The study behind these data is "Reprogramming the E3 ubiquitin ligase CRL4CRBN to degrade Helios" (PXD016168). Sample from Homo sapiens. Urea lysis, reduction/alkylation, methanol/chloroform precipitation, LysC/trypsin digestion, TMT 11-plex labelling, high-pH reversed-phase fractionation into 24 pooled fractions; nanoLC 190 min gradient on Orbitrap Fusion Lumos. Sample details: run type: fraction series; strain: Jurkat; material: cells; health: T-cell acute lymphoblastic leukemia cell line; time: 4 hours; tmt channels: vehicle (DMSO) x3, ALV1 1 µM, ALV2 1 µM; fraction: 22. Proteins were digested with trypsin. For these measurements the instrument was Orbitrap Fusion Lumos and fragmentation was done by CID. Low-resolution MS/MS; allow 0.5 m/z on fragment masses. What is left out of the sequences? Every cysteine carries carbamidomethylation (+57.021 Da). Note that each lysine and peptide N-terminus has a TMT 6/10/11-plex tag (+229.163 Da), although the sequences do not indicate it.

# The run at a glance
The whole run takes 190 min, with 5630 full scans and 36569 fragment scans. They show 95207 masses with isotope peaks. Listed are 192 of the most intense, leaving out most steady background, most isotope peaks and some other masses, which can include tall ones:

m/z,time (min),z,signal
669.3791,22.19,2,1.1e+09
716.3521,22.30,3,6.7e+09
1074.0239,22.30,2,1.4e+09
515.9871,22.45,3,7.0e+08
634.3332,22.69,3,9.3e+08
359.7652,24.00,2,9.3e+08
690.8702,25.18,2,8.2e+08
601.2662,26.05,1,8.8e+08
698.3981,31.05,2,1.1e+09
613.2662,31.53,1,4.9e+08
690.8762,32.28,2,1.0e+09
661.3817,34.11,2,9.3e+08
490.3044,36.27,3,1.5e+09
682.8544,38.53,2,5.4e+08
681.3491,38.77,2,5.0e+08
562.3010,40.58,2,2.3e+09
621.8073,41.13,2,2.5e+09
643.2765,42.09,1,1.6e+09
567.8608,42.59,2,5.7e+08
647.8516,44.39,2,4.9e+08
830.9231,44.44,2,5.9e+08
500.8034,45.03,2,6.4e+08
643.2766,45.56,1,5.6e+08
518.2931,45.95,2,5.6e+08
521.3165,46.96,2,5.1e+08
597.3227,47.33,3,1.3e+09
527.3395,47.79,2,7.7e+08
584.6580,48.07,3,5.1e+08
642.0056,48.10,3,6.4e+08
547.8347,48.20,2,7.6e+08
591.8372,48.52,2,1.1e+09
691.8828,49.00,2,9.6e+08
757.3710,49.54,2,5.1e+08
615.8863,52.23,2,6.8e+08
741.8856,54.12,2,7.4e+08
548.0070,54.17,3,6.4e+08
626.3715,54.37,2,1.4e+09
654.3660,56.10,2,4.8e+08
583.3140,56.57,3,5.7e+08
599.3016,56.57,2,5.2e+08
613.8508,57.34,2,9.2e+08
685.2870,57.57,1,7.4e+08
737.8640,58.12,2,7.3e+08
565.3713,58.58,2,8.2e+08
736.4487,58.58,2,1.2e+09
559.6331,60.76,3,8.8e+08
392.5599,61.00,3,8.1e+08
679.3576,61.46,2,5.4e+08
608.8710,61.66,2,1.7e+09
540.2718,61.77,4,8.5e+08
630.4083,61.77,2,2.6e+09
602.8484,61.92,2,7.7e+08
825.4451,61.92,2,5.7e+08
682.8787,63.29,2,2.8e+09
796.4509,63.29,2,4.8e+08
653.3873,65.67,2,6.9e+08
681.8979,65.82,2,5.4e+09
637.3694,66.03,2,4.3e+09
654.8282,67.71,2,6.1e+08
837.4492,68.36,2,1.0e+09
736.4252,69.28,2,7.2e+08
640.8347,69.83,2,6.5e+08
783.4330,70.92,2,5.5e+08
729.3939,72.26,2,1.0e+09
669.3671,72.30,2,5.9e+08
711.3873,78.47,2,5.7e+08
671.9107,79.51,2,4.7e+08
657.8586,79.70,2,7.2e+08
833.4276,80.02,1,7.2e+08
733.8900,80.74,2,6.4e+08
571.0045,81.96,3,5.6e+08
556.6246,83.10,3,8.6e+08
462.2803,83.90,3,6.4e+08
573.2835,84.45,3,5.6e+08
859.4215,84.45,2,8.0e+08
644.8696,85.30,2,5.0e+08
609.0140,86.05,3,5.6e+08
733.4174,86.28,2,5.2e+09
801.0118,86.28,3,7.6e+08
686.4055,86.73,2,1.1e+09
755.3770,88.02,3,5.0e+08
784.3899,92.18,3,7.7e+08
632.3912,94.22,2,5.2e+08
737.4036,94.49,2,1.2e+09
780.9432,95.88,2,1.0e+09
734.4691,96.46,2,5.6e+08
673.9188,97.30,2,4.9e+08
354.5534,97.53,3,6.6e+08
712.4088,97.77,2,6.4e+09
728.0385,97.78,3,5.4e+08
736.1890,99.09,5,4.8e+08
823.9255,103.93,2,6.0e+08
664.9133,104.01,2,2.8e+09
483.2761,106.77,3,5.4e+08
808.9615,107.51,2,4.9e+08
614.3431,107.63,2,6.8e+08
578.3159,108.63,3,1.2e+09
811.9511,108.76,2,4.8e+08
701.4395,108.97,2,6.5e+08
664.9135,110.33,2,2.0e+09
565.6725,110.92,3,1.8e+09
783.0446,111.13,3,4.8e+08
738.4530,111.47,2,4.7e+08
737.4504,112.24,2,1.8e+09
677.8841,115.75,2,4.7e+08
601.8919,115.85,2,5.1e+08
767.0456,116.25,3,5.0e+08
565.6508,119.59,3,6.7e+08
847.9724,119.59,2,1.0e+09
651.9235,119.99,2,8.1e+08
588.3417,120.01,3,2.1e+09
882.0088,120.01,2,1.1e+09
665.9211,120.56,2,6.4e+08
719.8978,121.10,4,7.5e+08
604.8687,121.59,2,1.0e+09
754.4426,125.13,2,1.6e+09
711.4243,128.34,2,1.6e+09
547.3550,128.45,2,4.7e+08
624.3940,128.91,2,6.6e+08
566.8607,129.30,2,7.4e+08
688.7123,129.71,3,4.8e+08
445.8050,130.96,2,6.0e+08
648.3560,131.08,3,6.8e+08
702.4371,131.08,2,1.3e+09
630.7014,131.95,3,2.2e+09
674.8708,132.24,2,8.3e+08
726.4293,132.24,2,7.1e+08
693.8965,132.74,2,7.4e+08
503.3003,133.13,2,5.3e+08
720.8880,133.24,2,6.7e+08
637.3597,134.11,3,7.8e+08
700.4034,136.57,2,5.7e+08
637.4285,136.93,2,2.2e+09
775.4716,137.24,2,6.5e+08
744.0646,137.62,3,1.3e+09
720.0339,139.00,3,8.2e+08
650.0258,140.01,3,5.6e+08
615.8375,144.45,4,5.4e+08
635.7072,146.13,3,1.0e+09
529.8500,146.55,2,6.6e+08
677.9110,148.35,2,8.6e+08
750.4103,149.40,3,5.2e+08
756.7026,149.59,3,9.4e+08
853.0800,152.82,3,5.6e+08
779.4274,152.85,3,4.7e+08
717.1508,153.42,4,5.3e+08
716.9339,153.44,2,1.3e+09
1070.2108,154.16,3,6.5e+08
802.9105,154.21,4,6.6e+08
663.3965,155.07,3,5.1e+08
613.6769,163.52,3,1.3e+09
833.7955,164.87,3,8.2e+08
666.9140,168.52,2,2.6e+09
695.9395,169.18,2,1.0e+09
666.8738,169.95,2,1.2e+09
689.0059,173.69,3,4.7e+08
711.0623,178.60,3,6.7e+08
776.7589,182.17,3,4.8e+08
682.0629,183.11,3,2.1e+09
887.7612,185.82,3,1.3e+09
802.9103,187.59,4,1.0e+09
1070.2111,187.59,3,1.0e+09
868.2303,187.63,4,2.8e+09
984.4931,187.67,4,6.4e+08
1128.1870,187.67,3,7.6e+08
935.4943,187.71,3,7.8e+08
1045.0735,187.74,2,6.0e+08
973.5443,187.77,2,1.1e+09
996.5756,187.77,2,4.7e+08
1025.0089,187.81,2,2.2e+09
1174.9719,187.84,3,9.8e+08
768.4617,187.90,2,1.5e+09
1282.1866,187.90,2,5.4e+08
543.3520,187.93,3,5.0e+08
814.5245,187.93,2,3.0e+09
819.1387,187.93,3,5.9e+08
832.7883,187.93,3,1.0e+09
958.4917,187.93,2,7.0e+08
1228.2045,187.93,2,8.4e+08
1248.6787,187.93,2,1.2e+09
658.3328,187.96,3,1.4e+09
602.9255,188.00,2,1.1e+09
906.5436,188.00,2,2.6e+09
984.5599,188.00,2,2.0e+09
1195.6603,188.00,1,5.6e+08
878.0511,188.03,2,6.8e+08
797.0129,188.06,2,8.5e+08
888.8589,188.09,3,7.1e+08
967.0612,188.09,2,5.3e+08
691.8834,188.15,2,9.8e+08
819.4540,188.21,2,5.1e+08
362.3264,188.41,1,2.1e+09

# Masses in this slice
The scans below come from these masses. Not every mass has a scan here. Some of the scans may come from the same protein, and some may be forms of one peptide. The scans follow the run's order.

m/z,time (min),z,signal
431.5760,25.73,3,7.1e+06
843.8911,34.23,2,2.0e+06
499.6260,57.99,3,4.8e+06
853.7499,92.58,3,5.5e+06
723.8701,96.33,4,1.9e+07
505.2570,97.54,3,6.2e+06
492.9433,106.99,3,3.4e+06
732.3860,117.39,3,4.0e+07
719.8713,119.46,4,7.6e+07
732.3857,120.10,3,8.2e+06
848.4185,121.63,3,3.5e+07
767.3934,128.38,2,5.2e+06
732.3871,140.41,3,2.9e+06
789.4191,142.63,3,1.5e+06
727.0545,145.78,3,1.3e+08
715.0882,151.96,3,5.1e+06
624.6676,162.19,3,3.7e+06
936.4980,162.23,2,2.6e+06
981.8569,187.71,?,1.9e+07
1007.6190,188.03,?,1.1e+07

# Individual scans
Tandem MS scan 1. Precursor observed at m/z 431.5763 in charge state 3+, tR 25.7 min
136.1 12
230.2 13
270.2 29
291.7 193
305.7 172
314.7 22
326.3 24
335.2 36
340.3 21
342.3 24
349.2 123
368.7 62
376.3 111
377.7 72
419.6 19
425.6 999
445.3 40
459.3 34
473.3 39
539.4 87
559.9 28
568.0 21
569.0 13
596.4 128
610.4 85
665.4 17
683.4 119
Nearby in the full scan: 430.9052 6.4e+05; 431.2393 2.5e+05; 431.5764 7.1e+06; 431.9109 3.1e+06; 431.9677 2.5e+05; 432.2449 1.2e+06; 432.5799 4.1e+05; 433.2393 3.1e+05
Best hit: WGHSGYK - near certain
Fragment matches:
  136.1 imm(Y)
  270.2 y(2)^2
  305.7 b(3)^2
  340.3 b(4)-18^2
  342.3 y(4)^2
  349.2 b(4)^2
  368.7 b(5)-18^2
  376.3 y(1)
  377.7 b(5)^2
  425.6 p-18^3
  445.3 a(2)
  459.3 b(6)^2
  473.3 b(2)
  539.4 y(2)
  596.4 y(3)
  610.4 b(3)
  683.4 y(4)

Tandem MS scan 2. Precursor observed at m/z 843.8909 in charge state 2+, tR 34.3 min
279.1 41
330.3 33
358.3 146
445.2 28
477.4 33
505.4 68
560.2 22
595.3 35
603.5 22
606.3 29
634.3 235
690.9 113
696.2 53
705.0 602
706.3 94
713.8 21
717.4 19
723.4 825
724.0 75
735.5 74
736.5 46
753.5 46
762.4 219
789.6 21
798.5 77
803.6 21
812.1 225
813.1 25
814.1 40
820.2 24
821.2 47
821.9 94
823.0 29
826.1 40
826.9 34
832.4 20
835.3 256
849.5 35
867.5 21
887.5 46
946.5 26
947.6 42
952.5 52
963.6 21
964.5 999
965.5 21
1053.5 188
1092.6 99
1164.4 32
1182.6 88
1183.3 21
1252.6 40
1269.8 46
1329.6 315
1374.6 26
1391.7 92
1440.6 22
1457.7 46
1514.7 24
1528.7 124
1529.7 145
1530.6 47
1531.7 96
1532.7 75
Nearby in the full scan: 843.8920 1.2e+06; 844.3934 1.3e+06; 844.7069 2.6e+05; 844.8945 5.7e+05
Best hit: QFETNDQCRPY - near certain
Fragment matches:
  279.1 y(2)
  330.3 a(1)
  358.3 b(1)
  477.4 a(2)
  505.4 b(2)
  595.3 y(4)
  606.3 a(3)
  634.3 b(3)
  705.0 b(9)^2
  706.3 y(5)-17
  717.4 b(4)-18
  723.4 y(5)
  735.5 b(4)
  736.5 b(4) iso1
  832.4 b(5)-17
  835.3 p-18^2
  849.5 b(5)
  946.5 b(6)-18
  947.6 b(6)-17
  952.5 y(7)
  964.5 b(6)
  965.5 b(6) iso1
  1053.5 y(8)
  1092.6 b(7)
  1182.6 y(9)
  1252.6 b(8)
  1329.6 y(10)
  1391.7 b(9)-17

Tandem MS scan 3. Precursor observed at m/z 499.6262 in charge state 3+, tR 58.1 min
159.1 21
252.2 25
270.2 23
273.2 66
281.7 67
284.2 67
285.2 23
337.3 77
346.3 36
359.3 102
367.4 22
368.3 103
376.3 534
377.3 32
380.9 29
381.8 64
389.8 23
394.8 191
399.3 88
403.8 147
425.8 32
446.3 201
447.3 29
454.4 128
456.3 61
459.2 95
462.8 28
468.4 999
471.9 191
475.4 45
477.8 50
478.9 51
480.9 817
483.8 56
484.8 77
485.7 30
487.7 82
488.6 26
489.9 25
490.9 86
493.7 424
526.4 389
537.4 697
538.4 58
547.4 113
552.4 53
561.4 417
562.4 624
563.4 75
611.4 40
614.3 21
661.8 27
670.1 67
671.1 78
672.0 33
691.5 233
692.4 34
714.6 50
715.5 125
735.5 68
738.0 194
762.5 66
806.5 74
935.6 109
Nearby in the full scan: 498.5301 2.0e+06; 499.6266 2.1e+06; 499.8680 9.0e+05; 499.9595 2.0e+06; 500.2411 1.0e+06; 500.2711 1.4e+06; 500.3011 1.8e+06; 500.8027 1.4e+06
Best hit: HGIPTAQ(deam)WK - near certain
Fragment matches:
  159.1 imm(W)
  281.7 y(2)^2
  359.3 y(1)-17 or b(5)-18^2
  367.4 b(1)
  368.3 b(5)^2
  376.3 y(1)
  377.3 y(1) iso1
  381.8 y(4)^2
  394.8 b(6)-18^2
  403.8 b(6)^2
  468.4 b(7)^2
  471.9 y(6)-18^2
  480.9 y(6)^2
  493.7 p-18^3
  537.4 b(3) or y(7)^2
  561.4 b(8)^2
  562.4 y(2)
  563.4 y(2) iso1
  691.5 y(3)
  692.4 y(3) iso1
  735.5 b(5)
  762.5 y(4)
  806.5 b(6)
  935.6 b(7)

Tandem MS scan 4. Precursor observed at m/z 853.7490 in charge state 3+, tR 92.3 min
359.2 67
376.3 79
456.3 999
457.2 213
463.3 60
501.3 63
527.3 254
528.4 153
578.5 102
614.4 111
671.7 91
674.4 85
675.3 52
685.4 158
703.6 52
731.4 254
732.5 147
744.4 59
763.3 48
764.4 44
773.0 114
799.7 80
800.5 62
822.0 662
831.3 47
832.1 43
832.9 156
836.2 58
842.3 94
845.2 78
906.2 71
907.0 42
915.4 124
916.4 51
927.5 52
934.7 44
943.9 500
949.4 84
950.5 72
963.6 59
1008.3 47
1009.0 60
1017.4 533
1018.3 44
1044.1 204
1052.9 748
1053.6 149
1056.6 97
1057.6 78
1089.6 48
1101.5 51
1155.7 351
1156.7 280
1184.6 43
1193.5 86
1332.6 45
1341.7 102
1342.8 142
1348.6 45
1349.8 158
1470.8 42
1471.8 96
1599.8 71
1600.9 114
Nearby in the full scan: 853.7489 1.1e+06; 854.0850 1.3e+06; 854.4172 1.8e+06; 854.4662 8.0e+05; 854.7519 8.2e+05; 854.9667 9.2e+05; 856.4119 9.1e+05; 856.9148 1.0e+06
Best hit: EAALANQEVWEETQGM(ox)APPSR - near certain
Fragment matches:
  456.3 y(4)
  457.2 y(4) iso1
  501.3 b(3)
  527.3 y(5)
  578.5 b(9)^2
  614.4 b(4)
  671.7 b(10)^2
  674.4 y(6)
  685.4 b(5)
  731.4 y(7)
  732.5 y(7) iso1
  842.3 y(8)-17 or b(13)-18^2
  906.2 b(14)-18^2
  915.4 b(14)^2
  927.5 b(7)
  934.7 b(15)-18^2
  943.9 b(15)^2
  1017.4 b(16)^2
  1052.9 b(17)^2
  1056.6 b(8)
  1057.6 b(8) iso1
  1089.6 y(10)
  1155.7 b(9)
  1156.7 b(9) iso1
  1193.5 b(20)^2
  1341.7 b(10)
  1470.8 b(11)
  1599.8 b(12)

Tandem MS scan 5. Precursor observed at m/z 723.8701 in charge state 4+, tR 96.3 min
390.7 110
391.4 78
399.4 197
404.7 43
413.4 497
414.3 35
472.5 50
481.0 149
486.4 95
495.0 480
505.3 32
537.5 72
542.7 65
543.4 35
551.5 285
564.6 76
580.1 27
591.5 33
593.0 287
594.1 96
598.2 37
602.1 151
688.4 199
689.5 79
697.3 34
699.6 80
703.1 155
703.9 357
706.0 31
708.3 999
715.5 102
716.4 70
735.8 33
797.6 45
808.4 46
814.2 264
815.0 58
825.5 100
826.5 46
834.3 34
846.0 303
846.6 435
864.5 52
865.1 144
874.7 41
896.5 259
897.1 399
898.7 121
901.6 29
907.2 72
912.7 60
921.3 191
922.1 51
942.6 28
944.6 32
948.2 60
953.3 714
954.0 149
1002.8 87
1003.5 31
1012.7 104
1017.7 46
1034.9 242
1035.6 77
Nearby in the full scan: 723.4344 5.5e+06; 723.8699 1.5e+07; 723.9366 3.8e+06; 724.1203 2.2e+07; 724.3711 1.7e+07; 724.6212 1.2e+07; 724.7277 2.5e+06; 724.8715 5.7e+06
Best hit: ICANHYITPMM(ox)ELKPNAGSDR - likely; ICANHYITPM(ox)MELKPNAGSDR - long shot
Fragment matches for the first candidate:
  413.4 b(5)^2
  495.0 b(6)^2
  505.3 y(5)
  551.5 b(7)^2
  602.1 b(8)^2 or y(6)-17
  688.4 b(4)
  689.5 b(4) iso1
  808.4 b(5)-17
  825.5 b(5)
  826.5 b(5) iso1
  846.0 y(13)^2
  896.5 y(14)^2
  953.3 y(15)^2
  1034.9 y(16)^2

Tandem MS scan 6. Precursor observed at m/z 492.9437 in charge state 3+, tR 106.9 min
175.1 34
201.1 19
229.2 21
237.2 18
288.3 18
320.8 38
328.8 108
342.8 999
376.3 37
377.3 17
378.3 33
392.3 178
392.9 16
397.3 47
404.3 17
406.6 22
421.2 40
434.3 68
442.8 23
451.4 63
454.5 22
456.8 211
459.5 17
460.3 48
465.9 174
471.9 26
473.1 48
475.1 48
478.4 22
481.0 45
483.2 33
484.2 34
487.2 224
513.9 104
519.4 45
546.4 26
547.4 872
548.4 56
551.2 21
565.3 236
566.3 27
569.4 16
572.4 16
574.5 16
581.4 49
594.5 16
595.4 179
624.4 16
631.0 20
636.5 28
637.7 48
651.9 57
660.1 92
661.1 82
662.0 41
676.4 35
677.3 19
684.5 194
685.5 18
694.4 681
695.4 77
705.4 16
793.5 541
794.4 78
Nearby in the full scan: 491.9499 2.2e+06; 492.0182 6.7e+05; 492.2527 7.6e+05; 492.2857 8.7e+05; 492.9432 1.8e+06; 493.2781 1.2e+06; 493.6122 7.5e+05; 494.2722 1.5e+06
Best hit: GFLHVENYLR - near certain
Fragment matches:
  175.1 y(1)
  342.8 b(4)^2
  392.3 b(5)^2
  397.3 y(6)^2
  451.4 y(3)
  456.8 b(6)^2 or y(7)-18^2
  465.9 y(7)^2
  487.2 p-18^3
  519.4 a(3)
  547.4 b(3)
  565.3 y(4)
  566.3 y(4) iso1
  595.4 b(8)^2
  651.9 b(9)^2
  676.4 y(5)-18
  677.3 y(5)-18 iso1
  684.5 b(4)
  685.5 b(4) iso1
  694.4 y(5)
  695.4 y(5) iso1
  793.5 y(6)
  794.4 y(6) iso1

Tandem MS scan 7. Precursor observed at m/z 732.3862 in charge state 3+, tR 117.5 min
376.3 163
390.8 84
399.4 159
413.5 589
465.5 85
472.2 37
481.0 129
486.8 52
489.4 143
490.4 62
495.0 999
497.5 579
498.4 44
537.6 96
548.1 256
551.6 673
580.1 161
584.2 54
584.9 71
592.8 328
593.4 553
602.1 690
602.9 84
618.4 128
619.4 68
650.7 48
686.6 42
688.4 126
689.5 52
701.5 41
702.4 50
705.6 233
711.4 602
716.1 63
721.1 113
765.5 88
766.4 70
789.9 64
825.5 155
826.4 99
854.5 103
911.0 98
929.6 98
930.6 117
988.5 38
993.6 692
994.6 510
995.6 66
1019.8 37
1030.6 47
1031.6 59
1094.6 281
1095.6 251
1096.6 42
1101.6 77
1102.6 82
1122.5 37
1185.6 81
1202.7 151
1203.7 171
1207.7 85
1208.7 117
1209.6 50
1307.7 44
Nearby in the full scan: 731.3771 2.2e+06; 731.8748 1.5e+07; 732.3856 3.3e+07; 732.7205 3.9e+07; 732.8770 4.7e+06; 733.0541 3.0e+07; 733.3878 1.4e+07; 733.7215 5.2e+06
Best hit: ICANHYITPMM(ox)ELK - very likely; ICANHYITPM(ox)MELK - long shot
Fragment matches for the first candidate:
  376.3 y(1)
  413.5 b(5)^2
  489.4 y(2)
  490.4 y(2) iso1
  495.0 b(6)^2
  548.1 y(7)^2
  551.6 b(7)^2
  592.8 b(8)-18^2
  602.1 b(8)^2
  618.4 y(3)
  619.4 y(3) iso1
  650.7 b(9)^2
  688.4 b(4)
  689.5 b(4) iso1
  716.1 b(10)^2
  765.5 y(4)
  789.9 b(11)^2
  825.5 b(5)
  826.4 b(5) iso1
  988.5 b(6)
  993.6 y(6)
  994.6 y(6) iso1
  1094.6 y(7)
  1101.6 b(7)
  1185.6 b(8)-17
  1202.7 b(8)
  1207.7 y(8)

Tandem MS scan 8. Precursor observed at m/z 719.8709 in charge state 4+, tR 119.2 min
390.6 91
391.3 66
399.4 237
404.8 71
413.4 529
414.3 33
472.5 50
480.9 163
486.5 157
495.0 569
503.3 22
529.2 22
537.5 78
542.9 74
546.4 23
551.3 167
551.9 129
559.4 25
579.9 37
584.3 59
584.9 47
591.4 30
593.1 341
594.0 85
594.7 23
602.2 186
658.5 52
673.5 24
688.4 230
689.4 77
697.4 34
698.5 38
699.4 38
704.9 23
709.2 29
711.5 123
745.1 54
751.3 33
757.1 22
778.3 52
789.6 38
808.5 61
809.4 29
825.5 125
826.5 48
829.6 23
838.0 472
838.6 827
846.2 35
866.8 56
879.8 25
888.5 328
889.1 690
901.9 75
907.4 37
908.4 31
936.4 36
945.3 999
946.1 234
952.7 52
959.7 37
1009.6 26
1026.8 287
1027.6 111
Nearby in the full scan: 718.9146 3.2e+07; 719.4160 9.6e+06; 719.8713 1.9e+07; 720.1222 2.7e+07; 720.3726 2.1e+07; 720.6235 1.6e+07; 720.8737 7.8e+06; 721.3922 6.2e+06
Relative to scan 7, this peptide measures about 681.32 Da heavier. Recurring here: scan 7's b(4), b(5), b(5)^2, b(6)^2 and b(7)^2. Moved by the same mass, divided by the ion's charge: scan 7's y(7)^2 to 888.5 (y(14)^2 here).
Best hit: ICANHYITPMMELKPNAGSDR - near certain
Fragment matches:
  413.4 b(5)^2
  495.0 b(6)^2
  503.3 b(2)
  546.4 a(3)
  551.3 b(7)^2
  602.2 b(8)^2 or y(6)-17
  658.5 y(10)^2
  688.4 b(4)
  689.4 b(4) iso1
  789.6 y(12)^2
  825.5 b(5)
  826.5 b(5) iso1
  838.0 y(13)^2
  888.5 y(14)^2
  945.3 y(15)^2
  1026.8 y(16)^2

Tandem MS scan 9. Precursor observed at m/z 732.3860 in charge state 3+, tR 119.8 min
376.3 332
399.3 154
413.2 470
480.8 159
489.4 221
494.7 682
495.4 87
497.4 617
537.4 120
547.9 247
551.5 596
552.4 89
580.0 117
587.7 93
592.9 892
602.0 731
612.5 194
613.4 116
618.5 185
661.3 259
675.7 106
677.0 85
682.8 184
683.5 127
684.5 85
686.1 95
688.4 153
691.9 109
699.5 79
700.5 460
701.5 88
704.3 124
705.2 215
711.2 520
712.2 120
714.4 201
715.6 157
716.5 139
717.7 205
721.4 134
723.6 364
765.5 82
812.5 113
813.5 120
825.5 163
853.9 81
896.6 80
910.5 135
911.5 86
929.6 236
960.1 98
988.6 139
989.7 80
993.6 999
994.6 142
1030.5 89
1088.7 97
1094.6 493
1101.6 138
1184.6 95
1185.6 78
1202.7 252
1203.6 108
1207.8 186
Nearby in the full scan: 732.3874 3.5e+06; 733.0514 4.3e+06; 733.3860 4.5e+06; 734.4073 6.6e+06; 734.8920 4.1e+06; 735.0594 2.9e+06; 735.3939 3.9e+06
The same precursor as scan 7, but 2 min later. Recurring here: that scan's y(1), y(2), y(3), y(4), y(6), y(7), y(7)^2 and y(8).
Best hit: ICANHYITPMM(ox)ELK - likely; ICANHYITPM(ox)MELK - long shot
Fragment matches for the first candidate:
  376.3 y(1)
  413.2 b(5)^2
  489.4 y(2)
  494.7 b(6)^2
  497.4 y(6)^2
  547.9 y(7)^2
  551.5 b(7)^2
  592.9 b(8)-18^2
  602.0 b(8)^2
  618.5 y(3)
  686.1 y(9)^2
  688.4 b(4)
  765.5 y(4)
  825.5 b(5)
  853.9 b(12)^2
  896.6 y(5)
  910.5 b(13)^2
  988.6 b(6)
  989.7 b(6) iso1
  993.6 y(6)
  994.6 y(6) iso1
  1094.6 y(7)
  1101.6 b(7)
  1184.6 b(8)-18
  1202.7 b(8)
  1203.6 b(8) iso1
  1207.8 y(8)

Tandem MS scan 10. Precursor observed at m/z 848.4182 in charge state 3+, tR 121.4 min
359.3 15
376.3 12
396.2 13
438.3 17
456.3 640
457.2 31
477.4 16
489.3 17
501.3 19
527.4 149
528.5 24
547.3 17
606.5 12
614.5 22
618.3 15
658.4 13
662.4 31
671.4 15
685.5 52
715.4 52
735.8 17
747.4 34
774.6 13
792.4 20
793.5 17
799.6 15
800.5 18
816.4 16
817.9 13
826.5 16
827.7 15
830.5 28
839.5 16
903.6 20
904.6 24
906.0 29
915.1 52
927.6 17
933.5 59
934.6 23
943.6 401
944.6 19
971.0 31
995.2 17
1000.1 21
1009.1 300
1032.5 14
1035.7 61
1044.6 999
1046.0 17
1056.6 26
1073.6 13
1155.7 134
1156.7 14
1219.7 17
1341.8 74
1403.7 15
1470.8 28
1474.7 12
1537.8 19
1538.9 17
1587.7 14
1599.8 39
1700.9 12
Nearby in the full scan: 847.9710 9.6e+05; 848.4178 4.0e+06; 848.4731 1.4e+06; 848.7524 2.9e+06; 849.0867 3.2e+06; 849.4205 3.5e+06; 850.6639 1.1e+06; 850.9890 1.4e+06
Relative to scan 4, this peptide measures about 15.99 Da lighter. Shared peaks include that scan's b(9), b(10), b(11), b(12), b(14)^2, b(15)^2, y(4) and y(5). Shifted by that mass, divided by the ion's charge: scan 4's b(16)^2 to 1009.1, b(17)^2 to 1044.6, y(7) to 715.4, y(10) to 1073.6.
Best hit: EAALANQEVWEETQGMAPPSR - near certain
Fragment matches:
  456.3 y(4)
  457.2 y(4) iso1
  527.4 y(5)
  528.5 y(5) iso1
  614.5 b(4)
  662.4 b(10)-18^2
  685.5 b(5)
  715.4 y(7)
  906.0 b(14)-18^2
  915.1 b(14)^2
  943.6 b(15)^2
  1000.1 b(16)-18^2
  1009.1 b(16)^2
  1035.7 b(17)-18^2
  1044.6 b(17)^2
  1056.6 b(8)
  1073.6 y(10)
  1155.7 b(9)
  1156.7 b(9) iso1
  1341.8 b(10)
  1470.8 b(11)
  1599.8 b(12)
  1700.9 b(13)

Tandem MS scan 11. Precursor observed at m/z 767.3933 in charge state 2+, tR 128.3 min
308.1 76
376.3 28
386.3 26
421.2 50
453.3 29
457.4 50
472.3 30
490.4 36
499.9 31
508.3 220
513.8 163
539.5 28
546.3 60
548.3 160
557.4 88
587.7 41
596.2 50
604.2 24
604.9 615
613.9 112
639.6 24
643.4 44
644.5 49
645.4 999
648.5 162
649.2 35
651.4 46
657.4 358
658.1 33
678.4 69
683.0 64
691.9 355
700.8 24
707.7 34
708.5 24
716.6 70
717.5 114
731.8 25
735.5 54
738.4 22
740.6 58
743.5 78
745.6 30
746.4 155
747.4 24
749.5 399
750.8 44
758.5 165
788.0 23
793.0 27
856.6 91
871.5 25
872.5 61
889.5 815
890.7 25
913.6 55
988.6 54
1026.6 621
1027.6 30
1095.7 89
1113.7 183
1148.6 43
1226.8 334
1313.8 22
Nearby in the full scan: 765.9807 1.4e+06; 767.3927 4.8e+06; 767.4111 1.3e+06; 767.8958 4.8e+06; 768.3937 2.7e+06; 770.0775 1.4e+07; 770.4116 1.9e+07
Best hit: GVCVPNGLSLSSD - near certain
Fragment matches:
  308.1 y(3)
  386.3 b(2)
  421.2 y(4)
  508.3 y(5)
  546.3 b(3)
  645.4 b(4)
  678.4 y(7)
  758.5 p-18^2
  856.6 b(6)
  871.5 y(9)-18
  872.5 y(9)-17
  889.5 y(9)
  890.7 y(9) iso1
  913.6 b(7)
  988.6 y(10)
  1026.6 b(8)
  1027.6 b(8) iso1
  1095.7 b(9)-18
  1113.7 b(9)
  1148.6 y(11)
  1226.8 b(10)
  1313.8 b(11)

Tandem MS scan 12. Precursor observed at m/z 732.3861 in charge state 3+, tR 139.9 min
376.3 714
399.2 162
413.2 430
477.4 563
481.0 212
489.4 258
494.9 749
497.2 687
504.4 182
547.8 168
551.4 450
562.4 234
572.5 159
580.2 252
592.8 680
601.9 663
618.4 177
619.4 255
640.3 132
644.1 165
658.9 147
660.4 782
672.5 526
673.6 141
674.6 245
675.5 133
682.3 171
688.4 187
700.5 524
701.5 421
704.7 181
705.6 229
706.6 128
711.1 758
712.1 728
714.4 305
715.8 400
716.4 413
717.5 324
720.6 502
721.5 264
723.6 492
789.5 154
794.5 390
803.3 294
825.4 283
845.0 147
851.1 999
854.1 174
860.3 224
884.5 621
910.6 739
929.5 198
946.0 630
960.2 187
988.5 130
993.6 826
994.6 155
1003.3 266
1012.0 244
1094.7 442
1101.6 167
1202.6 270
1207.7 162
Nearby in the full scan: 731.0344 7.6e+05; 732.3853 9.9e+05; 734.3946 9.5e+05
The same precursor as scan 7, but 22 min later. Recurring here: scan 7's b(11)^2, y(1), y(2), y(3), y(6), y(7), y(7)^2 and y(8).
Best hit: ICANHYITPMM(ox)ELK - toss-up; ICANHYITPM(ox)MELK - long shot
Fragment matches for the first candidate:
  376.3 y(1)
  413.2 b(5)^2
  489.4 y(2)
  494.9 b(6)^2
  547.8 y(7)^2
  551.4 b(7)^2
  601.9 b(8)^2
  618.4 y(3)
  688.4 b(4)
  715.8 b(10)^2
  789.5 b(11)^2
  825.4 b(5)
  845.0 b(12)-18^2
  854.1 b(12)^2
  910.6 b(13)^2
  988.5 b(6)
  993.6 y(6)
  994.6 y(6) iso1
  1094.7 y(7)
  1101.6 b(7)
  1202.6 b(8)
  1207.7 y(8)

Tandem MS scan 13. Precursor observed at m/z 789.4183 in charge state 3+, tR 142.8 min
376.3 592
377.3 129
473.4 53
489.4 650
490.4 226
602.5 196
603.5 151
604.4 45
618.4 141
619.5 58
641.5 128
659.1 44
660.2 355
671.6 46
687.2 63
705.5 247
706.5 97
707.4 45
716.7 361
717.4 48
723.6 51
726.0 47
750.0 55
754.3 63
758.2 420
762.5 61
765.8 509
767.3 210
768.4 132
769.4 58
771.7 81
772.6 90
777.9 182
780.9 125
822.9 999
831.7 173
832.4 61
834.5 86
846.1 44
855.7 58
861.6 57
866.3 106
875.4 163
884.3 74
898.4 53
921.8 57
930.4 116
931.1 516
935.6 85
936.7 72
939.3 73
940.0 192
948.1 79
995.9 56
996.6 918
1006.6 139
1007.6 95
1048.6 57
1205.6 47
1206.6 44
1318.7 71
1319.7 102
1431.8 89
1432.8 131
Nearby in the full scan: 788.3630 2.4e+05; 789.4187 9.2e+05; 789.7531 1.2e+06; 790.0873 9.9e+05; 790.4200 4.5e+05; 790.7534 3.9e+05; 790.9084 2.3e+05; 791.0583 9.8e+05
Best hit: ITSAPDM(ox)EDILTESEIK - near certain
Fragment matches:
  376.3 y(1)
  377.3 y(1) iso1
  489.4 y(2)
  490.4 y(2) iso1
  602.5 b(4)
  618.4 y(3)
  619.5 y(3) iso1
  660.2 b(10)^2
  705.5 y(4)
  706.5 y(4) iso1
  716.7 b(11)^2
  758.2 b(12)-18^2
  767.3 b(12)^2
  831.7 b(13)^2
  834.5 y(5)
  930.4 b(15)-18^2
  935.6 y(6)
  1048.6 y(7)
  1205.6 b(9)
  1206.6 b(9) iso1
  1318.7 b(10)
  1431.8 b(11)

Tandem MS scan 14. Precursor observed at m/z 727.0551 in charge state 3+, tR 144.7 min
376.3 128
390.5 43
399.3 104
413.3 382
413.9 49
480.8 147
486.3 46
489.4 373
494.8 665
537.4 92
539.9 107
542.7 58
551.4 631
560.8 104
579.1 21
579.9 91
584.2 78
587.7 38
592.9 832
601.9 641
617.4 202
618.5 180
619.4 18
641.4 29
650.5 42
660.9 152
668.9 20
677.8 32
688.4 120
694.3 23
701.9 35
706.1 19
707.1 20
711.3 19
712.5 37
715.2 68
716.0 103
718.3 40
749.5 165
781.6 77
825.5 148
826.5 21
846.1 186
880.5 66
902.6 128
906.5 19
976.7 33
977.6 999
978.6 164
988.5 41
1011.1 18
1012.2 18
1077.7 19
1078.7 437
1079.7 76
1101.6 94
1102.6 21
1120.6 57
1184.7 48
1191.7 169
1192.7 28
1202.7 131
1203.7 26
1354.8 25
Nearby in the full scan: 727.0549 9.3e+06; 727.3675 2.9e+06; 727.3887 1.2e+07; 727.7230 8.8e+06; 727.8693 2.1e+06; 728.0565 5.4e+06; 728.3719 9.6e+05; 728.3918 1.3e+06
Relative to scan 7, this peptide measures about 15.99 Da lighter. The peaks in common include that scan's b(7)^2, b(8), b(8)^2, b(9)^2, b(10)^2, y(1), y(2) and y(3). Moved by the same mass, divided by the ion's charge: scan 7's b(11)^2 to 781.6, y(4) to 749.5, y(6) to 977.6, y(7) to 1078.7, y(7)^2 to 539.9.
Best hit: ICANHYITPMMELK - near certain
Fragment matches:
  376.3 y(1)
  413.3 b(5)^2
  489.4 y(2)
  494.8 b(6)^2
  539.9 y(7)^2
  551.4 b(7)^2
  592.9 b(8)-18^2
  601.9 b(8)^2
  618.5 y(3)
  619.4 y(3) iso1
  641.4 b(9)-18^2
  650.5 b(9)^2
  668.9 y(9)-18^2
  677.8 y(9)^2
  688.4 b(4)
  707.1 b(10)-18^2
  716.0 b(10)^2
  749.5 y(4)
  781.6 b(11)^2
  825.5 b(5)
  826.5 b(5) iso1
  846.1 b(12)^2
  880.5 y(5)
  902.6 b(13)^2
  977.6 y(6)
  978.6 y(6) iso1
  988.5 b(6)
  1078.7 y(7)
  1079.7 y(7) iso1
  1101.6 b(7)
  1102.6 b(7) iso1
  1184.7 b(8)-18
  1191.7 y(8)
  1192.7 y(8) iso1
  1202.7 b(8)
  1203.7 b(8) iso1
  1354.8 y(9)

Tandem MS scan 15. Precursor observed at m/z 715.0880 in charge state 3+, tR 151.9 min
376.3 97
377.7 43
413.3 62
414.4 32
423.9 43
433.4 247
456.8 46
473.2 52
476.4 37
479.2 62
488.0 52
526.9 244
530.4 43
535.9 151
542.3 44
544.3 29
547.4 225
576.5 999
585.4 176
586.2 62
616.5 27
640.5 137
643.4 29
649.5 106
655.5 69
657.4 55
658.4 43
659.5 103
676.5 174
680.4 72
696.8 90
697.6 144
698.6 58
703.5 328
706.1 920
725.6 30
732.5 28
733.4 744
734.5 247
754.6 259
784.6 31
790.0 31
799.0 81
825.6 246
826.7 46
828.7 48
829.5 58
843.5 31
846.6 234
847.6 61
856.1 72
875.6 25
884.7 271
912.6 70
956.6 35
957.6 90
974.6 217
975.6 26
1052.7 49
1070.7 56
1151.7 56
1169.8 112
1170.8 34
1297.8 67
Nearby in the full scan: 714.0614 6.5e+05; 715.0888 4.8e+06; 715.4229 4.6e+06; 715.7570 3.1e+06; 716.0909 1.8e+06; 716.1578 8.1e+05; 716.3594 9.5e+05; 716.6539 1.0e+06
Best hit: ALQLVASGTVQLGENGK - near certain
Fragment matches:
  376.3 y(1)
  423.9 y(6)^2
  433.4 y(2)
  476.4 b(8)-18^2
  488.0 y(7)^2
  526.9 b(9)-18^2
  530.4 y(3)-17
  535.9 b(9)^2
  542.3 b(3)
  547.4 y(3)
  576.5 b(10)-18^2
  585.4 b(10)^2
  616.5 y(10)^2
  640.5 b(11)-18^2
  649.5 b(11)^2
  655.5 b(4)
  676.5 y(4)
  706.1 b(12)^2
  725.6 b(13)-18^2
  733.4 y(5)
  754.6 b(5)
  799.0 b(14)^2
  825.6 b(6)
  826.7 b(6) iso1
  829.5 y(6)-17
  846.6 y(6)
  847.6 y(6) iso1
  856.1 b(15)^2
  875.6 b(16)-18^2
  884.7 b(16)^2
  912.6 b(7)
  956.6 y(7)-18
  957.6 y(7)-17
  974.6 y(7)
  975.6 y(7) iso1
  1052.7 b(9)-18
  1070.7 b(9)
  1151.7 b(10)-18
  1169.8 b(10)
  1170.8 b(10) iso1
  1297.8 b(11)

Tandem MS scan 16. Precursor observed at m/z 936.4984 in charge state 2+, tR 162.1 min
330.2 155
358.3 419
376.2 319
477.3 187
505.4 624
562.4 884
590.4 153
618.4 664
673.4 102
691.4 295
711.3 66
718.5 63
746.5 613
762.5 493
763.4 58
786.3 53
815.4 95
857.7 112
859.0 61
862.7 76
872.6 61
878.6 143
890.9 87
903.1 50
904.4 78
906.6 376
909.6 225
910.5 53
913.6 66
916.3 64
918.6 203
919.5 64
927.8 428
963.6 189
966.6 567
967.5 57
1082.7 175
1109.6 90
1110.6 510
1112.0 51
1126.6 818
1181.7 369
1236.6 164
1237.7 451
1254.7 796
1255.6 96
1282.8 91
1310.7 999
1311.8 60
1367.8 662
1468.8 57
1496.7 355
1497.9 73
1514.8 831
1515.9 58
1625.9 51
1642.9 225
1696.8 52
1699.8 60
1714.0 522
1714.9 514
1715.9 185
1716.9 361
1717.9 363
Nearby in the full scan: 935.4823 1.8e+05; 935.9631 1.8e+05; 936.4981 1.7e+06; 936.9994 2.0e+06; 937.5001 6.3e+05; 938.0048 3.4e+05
Best hit: QFIQCGFAEWK - near certain
Fragment matches:
  330.2 a(1)
  358.3 b(1)
  376.2 y(1)
  477.3 a(2)
  505.4 b(2)
  562.4 y(2)
  590.4 a(3)
  618.4 b(3)
  673.4 y(3)-18
  691.4 y(3)
  718.5 a(4)
  746.5 b(4)
  762.5 y(4)
  763.4 y(4) iso1
  906.6 b(5)
  909.6 y(5)
  910.5 y(5) iso1
  927.8 p-18^2
  963.6 b(6)
  966.6 y(6)
  967.5 y(6) iso1
  1082.7 a(7)
  1109.6 y(7)-17
  1110.6 b(7)
  1126.6 y(7)
  1181.7 b(8)
  1236.6 y(8)-18
  1237.7 y(8)-17
  1254.7 y(8)
  1255.6 y(8) iso1
  1310.7 b(9)
  1311.8 b(9) iso1
  1367.8 y(9)
  1468.8 a(10)
  1496.7 b(10)
  1514.8 y(10)
  1515.9 y(10) iso1

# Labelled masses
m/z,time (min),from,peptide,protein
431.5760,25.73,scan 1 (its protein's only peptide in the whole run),WGHSGYK,NKAPD1 (rests on one peptide)
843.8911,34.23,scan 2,QFETNDQCRPY,SLC26A2
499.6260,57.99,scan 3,HGIPTAQ(deam)WK,GART
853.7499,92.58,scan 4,EAALANQEVWEETQGM(ox)APPSR,HAUS8
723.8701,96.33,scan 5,ICANHYITPMM(ox)ELKPNAGSDR (site uncertain),RANBP1
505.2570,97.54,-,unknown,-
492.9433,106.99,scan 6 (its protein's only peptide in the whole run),GFLHVENYLR,ZBTB6 (rests on one peptide)
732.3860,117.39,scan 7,ICANHYITPMM(ox)ELK (site uncertain),RANBP1
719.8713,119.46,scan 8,ICANHYITPMMELKPNAGSDR,RANBP1
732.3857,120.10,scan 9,ICANHYITPMM(ox)ELK (site uncertain),RANBP1
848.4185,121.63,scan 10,EAALANQEVWEETQGMAPPSR,HAUS8
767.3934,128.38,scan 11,GVCVPNGLSLSSD,SLC26A2
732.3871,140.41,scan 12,ICANHYITPMM(ox)ELK (site uncertain),RANBP1
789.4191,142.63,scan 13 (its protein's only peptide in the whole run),ITSAPDM(ox)EDILTESEIK,TSNAX (rests on one peptide)
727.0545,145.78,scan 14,ICANHYITPMMELK,RANBP1
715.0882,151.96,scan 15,ALQLVASGTVQLGENGK,GART
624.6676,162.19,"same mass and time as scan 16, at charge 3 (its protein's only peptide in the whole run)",QFIQCGFAEWK,CEP44 (rests on one peptide)
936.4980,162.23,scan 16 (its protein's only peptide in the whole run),QFIQCGFAEWK,CEP44 (rests on one peptide)
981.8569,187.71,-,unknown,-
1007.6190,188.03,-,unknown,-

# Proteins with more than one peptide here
- Scans 2 and 11: 2 peptides of Sulfate transporter (SLC26A2, P50443). These scans cover residues 41-51 and 727-739 of its 739 residues.
- Scans 3 and 15: 2 peptides of Trifunctional purine biosynthetic protein adenosine-3 (GART, P22102). These scans cover residues 117-125 and 987-1003 of its 1010 residues.
- Scans 5, 7, 8, 9, 12 and 14: 2 peptides of Ran-specific GTPase-activating protein (RANBP1, P43487). These scans cover residues 98-118 of its 201 residues.